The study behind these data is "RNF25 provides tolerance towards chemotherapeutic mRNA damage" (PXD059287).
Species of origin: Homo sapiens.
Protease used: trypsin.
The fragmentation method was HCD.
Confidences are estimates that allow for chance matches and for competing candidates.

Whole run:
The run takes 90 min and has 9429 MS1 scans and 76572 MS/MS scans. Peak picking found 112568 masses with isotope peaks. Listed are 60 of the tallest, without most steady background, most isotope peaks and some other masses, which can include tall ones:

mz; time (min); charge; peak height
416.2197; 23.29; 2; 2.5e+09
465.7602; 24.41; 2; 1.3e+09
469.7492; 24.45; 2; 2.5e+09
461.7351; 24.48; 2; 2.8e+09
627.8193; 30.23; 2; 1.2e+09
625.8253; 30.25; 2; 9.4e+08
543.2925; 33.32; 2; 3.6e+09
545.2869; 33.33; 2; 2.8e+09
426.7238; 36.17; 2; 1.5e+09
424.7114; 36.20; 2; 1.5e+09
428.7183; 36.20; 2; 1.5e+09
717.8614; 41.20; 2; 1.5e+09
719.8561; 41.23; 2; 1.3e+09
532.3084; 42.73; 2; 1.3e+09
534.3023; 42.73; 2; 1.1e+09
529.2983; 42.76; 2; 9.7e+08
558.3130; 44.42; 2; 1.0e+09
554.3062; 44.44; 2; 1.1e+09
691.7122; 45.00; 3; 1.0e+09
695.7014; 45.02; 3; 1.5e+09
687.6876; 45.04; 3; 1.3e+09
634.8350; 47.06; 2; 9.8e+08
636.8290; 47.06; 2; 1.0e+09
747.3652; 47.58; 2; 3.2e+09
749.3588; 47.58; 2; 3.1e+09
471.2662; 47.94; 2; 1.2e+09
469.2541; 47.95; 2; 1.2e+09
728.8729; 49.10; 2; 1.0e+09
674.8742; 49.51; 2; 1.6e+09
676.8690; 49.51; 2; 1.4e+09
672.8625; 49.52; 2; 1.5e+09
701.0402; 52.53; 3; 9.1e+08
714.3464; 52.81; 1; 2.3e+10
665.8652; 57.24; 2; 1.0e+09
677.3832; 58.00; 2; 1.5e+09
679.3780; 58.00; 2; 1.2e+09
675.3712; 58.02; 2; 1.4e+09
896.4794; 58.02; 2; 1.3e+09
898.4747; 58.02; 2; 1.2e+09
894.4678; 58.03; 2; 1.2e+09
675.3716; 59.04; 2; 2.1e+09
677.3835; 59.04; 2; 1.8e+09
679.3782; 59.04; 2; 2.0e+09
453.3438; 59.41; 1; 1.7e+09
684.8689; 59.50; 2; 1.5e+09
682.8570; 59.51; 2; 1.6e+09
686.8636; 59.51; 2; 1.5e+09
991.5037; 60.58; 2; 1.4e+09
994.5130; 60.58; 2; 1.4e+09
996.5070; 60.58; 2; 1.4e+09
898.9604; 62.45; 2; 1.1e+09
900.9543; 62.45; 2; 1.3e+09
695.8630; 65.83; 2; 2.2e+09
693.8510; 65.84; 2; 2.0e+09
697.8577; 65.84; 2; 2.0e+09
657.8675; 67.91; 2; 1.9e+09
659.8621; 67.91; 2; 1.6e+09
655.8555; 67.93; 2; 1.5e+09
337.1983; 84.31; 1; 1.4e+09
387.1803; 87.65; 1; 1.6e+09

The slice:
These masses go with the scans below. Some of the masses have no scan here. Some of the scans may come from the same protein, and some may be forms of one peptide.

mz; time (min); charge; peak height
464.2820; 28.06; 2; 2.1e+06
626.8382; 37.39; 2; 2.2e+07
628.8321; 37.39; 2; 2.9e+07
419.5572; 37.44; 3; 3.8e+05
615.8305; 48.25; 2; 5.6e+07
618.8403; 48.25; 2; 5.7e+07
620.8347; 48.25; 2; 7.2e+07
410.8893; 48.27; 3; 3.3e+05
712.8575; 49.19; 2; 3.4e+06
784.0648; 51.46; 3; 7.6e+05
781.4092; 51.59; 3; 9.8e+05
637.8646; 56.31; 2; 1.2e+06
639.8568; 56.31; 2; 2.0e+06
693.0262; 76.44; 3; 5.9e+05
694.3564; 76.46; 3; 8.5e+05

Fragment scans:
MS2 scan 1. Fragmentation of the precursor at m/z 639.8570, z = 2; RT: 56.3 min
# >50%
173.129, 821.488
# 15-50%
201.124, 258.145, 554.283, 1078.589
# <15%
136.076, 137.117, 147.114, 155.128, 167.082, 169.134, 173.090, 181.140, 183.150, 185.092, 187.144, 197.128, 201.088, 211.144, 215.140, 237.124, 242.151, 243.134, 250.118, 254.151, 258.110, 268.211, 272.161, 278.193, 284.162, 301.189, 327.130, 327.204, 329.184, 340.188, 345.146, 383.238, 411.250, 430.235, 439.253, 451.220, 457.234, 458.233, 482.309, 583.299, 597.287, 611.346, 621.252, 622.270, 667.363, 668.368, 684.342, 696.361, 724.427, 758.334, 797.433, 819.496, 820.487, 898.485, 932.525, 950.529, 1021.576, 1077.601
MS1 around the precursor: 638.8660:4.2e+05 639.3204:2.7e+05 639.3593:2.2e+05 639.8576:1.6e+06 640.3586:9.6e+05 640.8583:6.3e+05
Matched peaks: 155.128 is y1 +K(+8), 268.211 is y2 +L, 383.238 is y3 +D, 482.309 is y4 +V, 611.346 is y5 +E, 724.427 is y6 +L, 821.488 is y7 +P, 411.250 is y7 2+, 950.529 is y8 +E, 1021.576 is y9 +A, 1078.589 is y10 +G, 201.124 is b2 +SL, 258.145 is b3 +G, 329.184 is b4 +A, 458.233 is b5 +E, 668.368 is b7 +PL, 137.117 is y1-H2O, 932.525 is y8-H2O, 173.129 is a2, 301.189 is a4, 173.090 is internal AE-CO, 183.150 is internal PL-CO, 201.088 is internal AE, 211.144 is internal PL, 215.140 is internal LE-CO, 242.151 is internal LGA, 243.134 is internal LE, 258.110 is internal GAE, 340.188 is internal EPL, 439.253 is internal PLEV, 554.283 is internal PLEVD, 667.363 is internal PLEVDL
Plausible peptides: {"SLGAEPLEVDLK(+8)": "99%"}
Source protein: NAD(P) transhydrogenase, mitochondrial (NNT, Q13423)

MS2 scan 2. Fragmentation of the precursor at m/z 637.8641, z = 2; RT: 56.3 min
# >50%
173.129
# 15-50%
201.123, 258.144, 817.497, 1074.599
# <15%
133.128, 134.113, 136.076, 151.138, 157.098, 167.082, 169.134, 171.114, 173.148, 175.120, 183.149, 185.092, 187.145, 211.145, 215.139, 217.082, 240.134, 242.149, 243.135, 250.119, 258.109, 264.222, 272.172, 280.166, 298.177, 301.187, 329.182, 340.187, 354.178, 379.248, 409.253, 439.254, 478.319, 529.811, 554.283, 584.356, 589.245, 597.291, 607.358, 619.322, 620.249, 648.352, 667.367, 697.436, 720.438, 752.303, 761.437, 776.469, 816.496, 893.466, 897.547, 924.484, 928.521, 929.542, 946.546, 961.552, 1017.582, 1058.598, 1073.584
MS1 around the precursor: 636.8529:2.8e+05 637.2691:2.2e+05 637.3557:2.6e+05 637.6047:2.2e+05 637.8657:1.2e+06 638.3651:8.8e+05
Compared with scan 1, the neutral mass is about 3.99 Da lighter. Recurring here: scan 1's b2, b3 and b4. Moved by the same mass: scan 1's y1 to 151.138, y2 to 264.222, y3 to 379.248, y4 to 478.319, y5 to 607.358.
Matched peaks: 151.138 is y1 +K(+4), 264.222 is y2 +L, 379.248 is y3 +D, 478.319 is y4 +V, 607.358 is y5 +E, 720.438 is y6 +L, 817.497 is y7 +P, 409.253 is y7 2+, 946.546 is y8 +E, 1017.582 is y9 +A, 1074.599 is y10 +G, 201.123 is b2 +SL, 258.144 is b3 +G, 329.182 is b4 +A, 133.128 is y1-H2O, 134.113 is y1-NH3, 928.521 is y8-H2O, 240.134 is b3-H2O, 173.129 is a2, 301.187 is a4, 171.114 is internal LG, 183.149 is internal PL-CO, 211.145 is internal PL, 215.139 is internal LE-CO, 242.149 is internal LGA, 243.135 is internal LE, 258.109 is internal GAE, 340.187 is internal EPL, 439.254 is internal PLEV, 554.283 is internal PLEVD, 667.367 is internal PLEVDL
Plausible peptides: {"SLGAEPLEVDLK(+4)": "99%"}
Source protein: NAD(P) transhydrogenase, mitochondrial (NNT, Q13423)

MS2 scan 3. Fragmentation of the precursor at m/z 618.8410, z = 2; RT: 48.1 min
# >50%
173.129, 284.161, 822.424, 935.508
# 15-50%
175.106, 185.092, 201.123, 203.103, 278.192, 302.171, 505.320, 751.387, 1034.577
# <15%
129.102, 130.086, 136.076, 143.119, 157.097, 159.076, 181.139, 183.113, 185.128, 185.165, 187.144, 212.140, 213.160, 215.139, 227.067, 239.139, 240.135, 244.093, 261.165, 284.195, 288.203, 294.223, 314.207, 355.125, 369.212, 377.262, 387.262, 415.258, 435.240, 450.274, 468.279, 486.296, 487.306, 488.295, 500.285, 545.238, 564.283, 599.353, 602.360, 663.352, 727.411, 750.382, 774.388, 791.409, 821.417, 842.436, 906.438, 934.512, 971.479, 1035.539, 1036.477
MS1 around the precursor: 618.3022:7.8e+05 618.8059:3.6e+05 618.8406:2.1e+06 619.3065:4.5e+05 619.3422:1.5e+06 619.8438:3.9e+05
Matched peaks: 181.139 is y1 +R(+6), 278.192 is y2 +P, 377.262 is y3 +V, 505.320 is y4 +Q, 751.387 is y6 +MD, 822.424 is y7 +A, 935.508 is y8 +L, 1034.577 is y9 +V, 203.103 is b2 +TT, 302.171 is b3 +V, 415.258 is b4 +L, 486.296 is b5 +A, 261.165 is y2-NH3, 487.306 is y4-H2O, 488.295 is y4-NH3, 185.092 is b2-H2O, 284.161 is b3-H2O, 468.279 is b5-H2O, 175.106 is a2, 387.262 is a4, 173.129 is internal TV-CO, 183.113 is internal TV-H2O, 185.128 is internal LA, 185.165 is internal VL-CO, 201.123 is internal TV, 213.160 is internal VL, 244.093 is internal DQ, 284.195 is internal VLA, 314.207 is internal TVL
Plausible peptides: {"TTVLAMDQVPR(+6)": "99%"}
Source protein: NAD(P) transhydrogenase, mitochondrial (NNT, Q13423)

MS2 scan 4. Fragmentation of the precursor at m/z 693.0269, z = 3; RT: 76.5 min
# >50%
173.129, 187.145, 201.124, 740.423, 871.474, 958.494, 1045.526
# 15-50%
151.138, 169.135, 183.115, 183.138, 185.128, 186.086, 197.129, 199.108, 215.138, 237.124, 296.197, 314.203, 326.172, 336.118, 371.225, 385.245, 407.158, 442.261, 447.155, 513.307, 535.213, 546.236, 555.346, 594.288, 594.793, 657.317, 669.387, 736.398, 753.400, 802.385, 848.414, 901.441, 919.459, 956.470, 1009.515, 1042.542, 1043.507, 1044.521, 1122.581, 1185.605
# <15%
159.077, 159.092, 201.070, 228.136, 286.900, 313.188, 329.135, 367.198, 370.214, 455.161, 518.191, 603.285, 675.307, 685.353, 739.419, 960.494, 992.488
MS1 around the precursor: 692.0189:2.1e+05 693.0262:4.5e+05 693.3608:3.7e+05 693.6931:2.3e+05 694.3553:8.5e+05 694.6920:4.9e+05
Matched peaks: 151.138 is y1 +K(+4), 371.225 is y3 +GY, 442.261 is y4 +A, 555.346 is y5 +I, 669.387 is y6 +N, 740.423 is y7 +A, 871.474 is y8 +M, 958.494 is y9 +S, 1045.526 is y10 +S, 201.124 is b2 +VT, 314.203 is b3 +I, 385.245 is b4 +A, 513.307 is b5 +Q, 848.414 is b8 +GYD, 919.459 is b9 +A, 183.115 is b2-H2O, 296.197 is b3-H2O, 901.441 is b9-H2O, 173.129 is a2, 185.128 is internal IA, 186.086 is internal QG, 187.145 is internal TI-CO, 197.129 is internal TI-H2O, 215.138 is internal TI, 228.136 is internal NI, 313.188 is internal IAQ, 336.118 is internal GYD, 407.158 is internal GYDA
Plausible peptides: {"VTIAQGYDALSSMANIAGYK(+4)": "99%"}
Source protein: NAD(P) transhydrogenase, mitochondrial (NNT, Q13423)

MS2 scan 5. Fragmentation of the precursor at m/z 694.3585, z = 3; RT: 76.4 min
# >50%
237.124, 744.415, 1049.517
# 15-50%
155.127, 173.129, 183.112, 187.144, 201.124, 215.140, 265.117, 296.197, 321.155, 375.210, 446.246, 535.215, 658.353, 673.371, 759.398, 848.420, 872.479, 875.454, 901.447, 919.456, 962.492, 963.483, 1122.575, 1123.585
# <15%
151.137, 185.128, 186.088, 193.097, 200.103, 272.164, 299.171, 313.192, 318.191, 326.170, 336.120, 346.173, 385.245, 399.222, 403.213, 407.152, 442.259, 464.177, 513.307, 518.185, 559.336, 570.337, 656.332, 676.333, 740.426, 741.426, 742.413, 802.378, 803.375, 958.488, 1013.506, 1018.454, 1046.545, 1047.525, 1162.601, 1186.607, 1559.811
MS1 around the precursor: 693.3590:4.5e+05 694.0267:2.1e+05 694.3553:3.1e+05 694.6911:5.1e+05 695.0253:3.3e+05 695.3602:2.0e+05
Relative to scan 4, this peptide measures about 3.99 Da heavier. Shared peaks include scan 4's b2, b4, b5, b8 and b9. Moved by the same mass: scan 4's y1 to 155.127, y3 to 375.210, y4 to 446.246, y5 to 559.336, y6 to 673.371.
Matched peaks: 155.127 is y1 +K(+8), 318.191 is y2 +Y, 375.210 is y3 +G, 446.246 is y4 +A, 559.336 is y5 +I, 673.371 is y6 +N, 744.415 is y7 +A, 875.454 is y8 +M, 962.492 is y9 +S, 1049.517 is y10 +S, 1162.601 is y11 +L, 201.124 is b2 +VT, 385.245 is b4 +IA, 513.307 is b5 +Q, 848.420 is b8 +GYD, 919.456 is b9 +A, 183.112 is b2-H2O, 296.197 is b3-H2O, 901.447 is b9-H2O, 173.129 is a2, 185.128 is internal IA, 186.088 is internal QG, 187.144 is internal TI-CO, 200.103 is internal AQ, 215.140 is internal TI, 299.171 is internal ANI, 336.120 is internal GYD, 464.177 is internal QGYD
Plausible peptides: {"VTIAQGYDALSSMANIAGYK(+8)": "99%"}
Source protein: NAD(P) transhydrogenase, mitochondrial (NNT, Q13423)

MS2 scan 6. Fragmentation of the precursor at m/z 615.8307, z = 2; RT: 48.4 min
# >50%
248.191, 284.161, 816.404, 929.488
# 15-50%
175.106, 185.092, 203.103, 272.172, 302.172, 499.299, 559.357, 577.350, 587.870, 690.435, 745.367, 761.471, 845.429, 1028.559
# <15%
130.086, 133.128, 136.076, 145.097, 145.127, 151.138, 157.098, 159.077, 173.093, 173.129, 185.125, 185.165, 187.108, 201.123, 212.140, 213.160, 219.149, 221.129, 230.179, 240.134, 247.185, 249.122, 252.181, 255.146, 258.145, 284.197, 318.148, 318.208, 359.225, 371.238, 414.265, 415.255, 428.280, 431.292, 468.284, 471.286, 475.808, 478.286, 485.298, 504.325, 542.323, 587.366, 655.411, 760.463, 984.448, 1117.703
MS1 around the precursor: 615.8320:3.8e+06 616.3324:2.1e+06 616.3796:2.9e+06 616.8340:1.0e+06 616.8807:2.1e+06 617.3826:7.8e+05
Against scan 3, the neutral mass is about 6.02 Da lighter. The peaks in common include that scan's b2, b3 and b4. Moved by the same mass: that scan's y2 to 272.172, y3 to 371.238, y4 to 499.299, y6 to 745.367, y7 to 816.404.
Matched peaks: 272.172 is y2 +PR, 371.238 is y3 +V, 499.299 is y4 +Q, 745.367 is y6 +MD, 816.404 is y7 +A, 929.488 is y8 +L, 1028.559 is y9 +V, 203.103 is b2 +TT, 302.172 is b3 +V, 415.255 is b4 +L, 255.146 is y2-NH3, 185.092 is b2-H2O, 284.161 is b3-H2O, 468.284 is b5-H2O, 175.106 is a2, 173.129 is internal TV-CO, 185.165 is internal VL-CO, 201.123 is internal TV, 213.160 is internal VL, 284.197 is internal VLA
Plausible peptides: {"TTVLAMDQVPR": "99%"}
Source protein: NAD(P) transhydrogenase, mitochondrial (NNT, Q13423)

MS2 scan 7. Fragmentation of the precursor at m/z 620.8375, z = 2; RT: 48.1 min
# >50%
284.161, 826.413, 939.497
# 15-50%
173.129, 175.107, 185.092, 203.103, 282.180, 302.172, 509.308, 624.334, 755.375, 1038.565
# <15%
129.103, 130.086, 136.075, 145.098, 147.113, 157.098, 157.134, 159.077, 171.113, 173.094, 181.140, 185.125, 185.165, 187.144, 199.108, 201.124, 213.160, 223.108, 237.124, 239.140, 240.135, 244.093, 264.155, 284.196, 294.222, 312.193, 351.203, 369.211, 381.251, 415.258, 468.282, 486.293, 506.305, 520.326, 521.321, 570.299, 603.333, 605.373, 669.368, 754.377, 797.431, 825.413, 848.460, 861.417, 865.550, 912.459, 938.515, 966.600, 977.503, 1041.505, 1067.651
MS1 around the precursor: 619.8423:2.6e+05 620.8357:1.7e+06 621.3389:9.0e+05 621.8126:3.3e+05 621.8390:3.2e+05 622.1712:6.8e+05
Relative to scan 6, the neutral mass is about 10.01 Da heavier. The peaks in common include scan 6's b2, b3 and b4. Moved by the same mass: scan 6's y2 to 282.180, y3 to 381.251, y4 to 509.308, y6 to 755.375, y7 to 826.413.
Matched peaks: 185.125 is y1 +R(+10), 282.180 is y2 +P, 381.251 is y3 +V, 509.308 is y4 +Q, 624.334 is y5 +D, 755.375 is y6 +M, 826.413 is y7 +A, 939.497 is y8 +L, 1038.565 is y9 +V, 203.103 is b2 +TT, 302.172 is b3 +V, 415.258 is b4 +L, 486.293 is b5 +A, 185.092 is b2-H2O, 284.161 is b3-H2O, 468.282 is b5-H2O, 175.107 is a2, 173.129 is internal TV-CO, 185.165 is internal VL-CO, 201.124 is internal TV, 213.160 is internal VL, 244.093 is internal DQ, 284.196 is internal VLA
Plausible peptides: {"TTVLAMDQVPR(+10)": "99%"}
Source protein: NAD(P) transhydrogenase, mitochondrial (NNT, Q13423)

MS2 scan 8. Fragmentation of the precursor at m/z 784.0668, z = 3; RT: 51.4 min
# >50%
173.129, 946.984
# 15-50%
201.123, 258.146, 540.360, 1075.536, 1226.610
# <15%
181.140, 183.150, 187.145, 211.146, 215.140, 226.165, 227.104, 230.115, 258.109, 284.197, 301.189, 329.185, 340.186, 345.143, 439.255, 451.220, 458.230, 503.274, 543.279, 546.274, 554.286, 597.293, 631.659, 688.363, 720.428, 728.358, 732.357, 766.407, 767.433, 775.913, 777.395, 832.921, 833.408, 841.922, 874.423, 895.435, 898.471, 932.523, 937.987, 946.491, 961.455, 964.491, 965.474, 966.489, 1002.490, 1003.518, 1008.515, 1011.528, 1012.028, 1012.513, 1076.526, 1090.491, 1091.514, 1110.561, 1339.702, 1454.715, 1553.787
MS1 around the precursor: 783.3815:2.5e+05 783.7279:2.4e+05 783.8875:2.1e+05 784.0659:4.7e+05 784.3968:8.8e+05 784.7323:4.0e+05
Against scan 1, this peptide measures about 1071.48 Da heavier. Recurring here: that scan's b2, b3, b4 and b5. Shifted by that mass, divided by the ion's charge: scan 1's y1 to 1226.610 (y12 here), y2 to 1339.702 (y13 here), y3 to 1454.715 (y14 here), y4 to 1553.787 (y15 here), y7 2+ to 946.984 (y18 2+ here).
Matched peaks: 226.165 is y2 +AK(+8), 503.274 is y5 +GGY, 688.363 is y7 +GQ, 874.423 is y9 +GE, 961.455 is y10 +S, 1090.491 is y11 +E, 1226.610 is y12 +K(+8), 1339.702 is y13 +L, 1454.715 is y14 +D, 1553.787 is y15 +V, 777.395 is y15 2+, 841.922 is y16 2+ +E, 898.471 is y17 2+ +L, 946.984 is y18 2+ +P, 1075.536 is y21 2+ +GAE, 201.123 is b2 +SL, 258.146 is b3 +G, 329.185 is b4 +A, 458.230 is b5 +E, 1011.528 is b10, 832.921 is y16-H2O 2+, 833.408 is y16-NH3 2+, 937.987 is y18-H2O 2+, 1002.490 is y19-H2O 2+, 173.129 is a2, 301.189 is a4, 183.150 is internal PL-CO, 211.146 is internal PL, 227.104 is internal EP, 258.109 is internal GAE, 554.286 is internal PLEVD
Plausible peptides: {"SLGAEPLEVDLK(+8)ESGEGQGGYAK(+8)": "99%"}
Source protein: NAD(P) transhydrogenase, mitochondrial (NNT, Q13423)

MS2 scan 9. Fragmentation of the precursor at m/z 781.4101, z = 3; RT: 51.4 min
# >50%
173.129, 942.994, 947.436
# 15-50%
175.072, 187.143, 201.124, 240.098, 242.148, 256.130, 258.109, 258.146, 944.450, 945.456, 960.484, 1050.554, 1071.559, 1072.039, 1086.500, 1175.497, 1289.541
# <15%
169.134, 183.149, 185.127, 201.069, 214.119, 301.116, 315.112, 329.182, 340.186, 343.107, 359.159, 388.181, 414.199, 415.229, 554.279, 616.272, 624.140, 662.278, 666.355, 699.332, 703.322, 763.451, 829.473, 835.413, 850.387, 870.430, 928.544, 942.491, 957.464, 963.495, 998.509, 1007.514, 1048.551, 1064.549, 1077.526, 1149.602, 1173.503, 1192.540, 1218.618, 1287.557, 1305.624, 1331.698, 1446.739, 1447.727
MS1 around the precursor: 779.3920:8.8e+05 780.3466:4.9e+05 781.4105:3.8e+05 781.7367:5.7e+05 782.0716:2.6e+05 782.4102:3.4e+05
Against scan 2, this peptide measures about 1067.49 Da heavier. The peaks in common include scan 2's b2, b3 and b4. Shifted by that mass, divided by the ion's charge: scan 2's y1 to 1218.618 (y12 here), y2 to 1331.698 (y13 here), y3 to 1446.739 (y14 here), y7 2+ to 942.994 (y18 2+ here).
Matched peaks: 870.430 is y9, 957.464 is y10 +S, 1086.500 is y11 +E, 1218.618 is y12 +K(+4), 1331.698 is y13 +L, 666.355 is y13 2+, 1446.739 is y14 +D, 942.994 is y18 2+, 1007.514 is y19 2+ +E, 1071.559 is y21 2+ +GA, 201.124 is b2 +SL, 258.146 is b3 +G, 329.182 is b4 +A, 998.509 is y19-H2O 2+, 173.129 is a2, 240.098 is internal GAE-H2O, 242.148 is internal LGA, 258.109 is internal GAE, 340.186 is internal EPL, 554.279 is internal PLEVD
Plausible peptides: {"SLGAEPLEVDLK(+4)ESGEGQGGYAK(+4)": "90%"}
Source protein: NAD(P) transhydrogenase, mitochondrial (NNT, Q13423)

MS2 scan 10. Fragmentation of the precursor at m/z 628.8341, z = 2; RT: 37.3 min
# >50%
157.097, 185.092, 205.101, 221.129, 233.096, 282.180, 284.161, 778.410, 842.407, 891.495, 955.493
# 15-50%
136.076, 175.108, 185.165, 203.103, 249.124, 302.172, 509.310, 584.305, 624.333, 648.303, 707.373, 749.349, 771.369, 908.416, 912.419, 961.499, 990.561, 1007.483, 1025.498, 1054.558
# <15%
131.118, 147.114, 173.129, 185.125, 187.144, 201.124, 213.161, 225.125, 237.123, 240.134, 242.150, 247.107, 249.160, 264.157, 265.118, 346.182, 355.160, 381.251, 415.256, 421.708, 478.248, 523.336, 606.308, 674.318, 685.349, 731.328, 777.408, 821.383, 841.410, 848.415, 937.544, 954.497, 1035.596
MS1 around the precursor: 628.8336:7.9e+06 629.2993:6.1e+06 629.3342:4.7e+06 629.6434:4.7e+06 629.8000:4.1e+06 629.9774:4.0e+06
Relative to scan 7, this peptide measures about 15.99 Da heavier. Recurring here: scan 7's b2, b3, b4, y1, y2, y3, y4 and y5. Moved by the same mass: scan 7's y6 to 771.369, y7 to 842.407, y8 to 955.493, y9 to 1054.558.
Matched peaks: 185.125 is y1 +R(+10), 282.180 is y2 +P, 381.251 is y3 +V, 509.310 is y4 +Q, 624.333 is y5 +D, 771.369 is y6 +M(ox), 842.407 is y7 +A, 421.708 is y7 2+, 955.493 is y8 +L, 478.248 is y8 2+, 1054.558 is y9 +V, 203.103 is b2 +TT, 302.172 is b3 +V, 415.256 is b4 +L, 707.373 is y6-CH4SO, 778.410 is y7-CH4SO, 891.495 is y8-CH4SO, 990.561 is y9-CH4SO, 185.092 is b2-H2O, 284.161 is b3-H2O, 175.108 is a2, 173.129 is internal TV-CO, 185.165 is internal VL-CO, 201.124 is internal TV, 213.161 is internal VL
Plausible peptides: {"TTVLAM(ox)DQVPR(+10)": "99%"}
Source protein: NAD(P) transhydrogenase, mitochondrial (NNT, Q13423)

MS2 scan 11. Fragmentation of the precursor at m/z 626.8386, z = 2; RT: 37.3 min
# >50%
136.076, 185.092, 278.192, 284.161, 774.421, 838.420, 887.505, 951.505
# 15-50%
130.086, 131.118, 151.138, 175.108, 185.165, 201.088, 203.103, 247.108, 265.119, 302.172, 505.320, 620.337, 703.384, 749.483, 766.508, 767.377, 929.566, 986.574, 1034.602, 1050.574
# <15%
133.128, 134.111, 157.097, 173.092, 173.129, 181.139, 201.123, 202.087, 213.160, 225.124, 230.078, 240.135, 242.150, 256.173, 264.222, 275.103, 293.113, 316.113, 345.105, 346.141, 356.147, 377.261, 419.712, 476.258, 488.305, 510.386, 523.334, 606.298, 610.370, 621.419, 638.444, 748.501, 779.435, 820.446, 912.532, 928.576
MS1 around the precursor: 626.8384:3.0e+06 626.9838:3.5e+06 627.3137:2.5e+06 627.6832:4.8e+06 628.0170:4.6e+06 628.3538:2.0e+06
Against scan 3, this peptide measures about 16.00 Da heavier. Recurring here: that scan's b2, b3, y1, y2, y3 and y4. Shifted by that mass: that scan's y6 to 767.377, y7 to 838.420, y8 to 951.505, y9 to 1050.574.
Matched peaks: 181.139 is y1 +R(+6), 278.192 is y2 +P, 377.261 is y3 +V, 505.320 is y4 +Q, 767.377 is y6 +M(ox)D, 838.420 is y7 +A, 419.712 is y7 2+, 951.505 is y8 +L, 476.258 is y8 2+, 1050.574 is y9 +V, 203.103 is b2 +TT, 302.172 is b3 +V, 703.384 is y6-CH4SO, 774.421 is y7-CH4SO, 887.505 is y8-CH4SO, 986.574 is y9-CH4SO, 185.092 is b2-H2O, 284.161 is b3-H2O, 175.108 is a2, 173.129 is internal TV-CO, 185.165 is internal VL-CO, 201.123 is internal TV, 213.160 is internal VL
Plausible peptides: {"TTVLAM(ox)DQVPR(+6)": "99%"}
Source protein: NAD(P) transhydrogenase, mitochondrial (NNT, Q13423)

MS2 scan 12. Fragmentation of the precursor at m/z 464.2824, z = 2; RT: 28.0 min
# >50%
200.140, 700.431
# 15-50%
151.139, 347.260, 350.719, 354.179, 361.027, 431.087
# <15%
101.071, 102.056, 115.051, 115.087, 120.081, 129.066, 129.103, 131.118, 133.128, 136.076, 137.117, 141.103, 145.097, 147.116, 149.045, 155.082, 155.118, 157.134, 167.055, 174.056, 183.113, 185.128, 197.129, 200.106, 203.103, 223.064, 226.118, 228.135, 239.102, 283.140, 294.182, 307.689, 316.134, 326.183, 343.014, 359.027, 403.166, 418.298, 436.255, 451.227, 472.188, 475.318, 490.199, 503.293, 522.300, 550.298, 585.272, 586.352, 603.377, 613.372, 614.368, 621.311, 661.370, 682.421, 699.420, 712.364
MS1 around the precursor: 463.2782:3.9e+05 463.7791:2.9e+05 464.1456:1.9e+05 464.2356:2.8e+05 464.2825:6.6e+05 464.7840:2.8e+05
Matched peaks: 151.139 is y1 +K(+4), 347.260 is y3 +PV, 418.298 is y4 +A, 475.318 is y5 +G, 603.377 is y6 +Q, 700.431 is y7 +P, 350.719 is y7 2+, 228.135 is b2 +NI, 133.128 is y1-H2O, 586.352 is y6-NH3, 200.140 is a2, 129.066 is internal GA, 197.129 is internal PV, 226.118 is internal PQ, 283.140 is internal PQG, 354.179 is internal PQGA, 550.298 is internal PQGAPV, 101.071 is imm(Q)
Plausible peptides: {"NIPQGAPVK(+4)": "99%"}
Source protein: NAD(P) transhydrogenase, mitochondrial (NNT, Q13423)

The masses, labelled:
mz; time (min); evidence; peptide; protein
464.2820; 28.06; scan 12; NIPQGAPVK(+4); NNT
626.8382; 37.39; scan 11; TTVLAM(ox)DQVPR(+6); NNT
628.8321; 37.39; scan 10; TTVLAM(ox)DQVPR(+10); NNT
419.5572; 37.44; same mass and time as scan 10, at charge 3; TTVLAM(ox)DQVPR(+10); NNT
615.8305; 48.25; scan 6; TTVLAMDQVPR; NNT
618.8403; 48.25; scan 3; TTVLAMDQVPR(+6); NNT
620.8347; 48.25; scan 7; TTVLAMDQVPR(+10); NNT
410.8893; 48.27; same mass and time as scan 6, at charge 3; TTVLAMDQVPR; NNT
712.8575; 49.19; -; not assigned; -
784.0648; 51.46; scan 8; SLGAEPLEVDLK(+8)ESGEGQGGYAK(+8); NNT
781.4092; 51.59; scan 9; SLGAEPLEVDLK(+4)ESGEGQGGYAK(+4); NNT
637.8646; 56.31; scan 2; SLGAEPLEVDLK(+4); NNT
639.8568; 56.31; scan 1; SLGAEPLEVDLK(+8); NNT
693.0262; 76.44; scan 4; VTIAQGYDALSSMANIAGYK(+4); NNT
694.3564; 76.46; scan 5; VTIAQGYDALSSMANIAGYK(+8); NNT

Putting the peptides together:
- Scans 1, 2, 3, 4, 5, 6, 7, 8, 9, 10, 11 and 12: 5 peptides of NAD(P) transhydrogenase, mitochondrial (NNT, Q13423). These scans cover residues 172-202, 268-290 and 443-451 of its 1086 residues.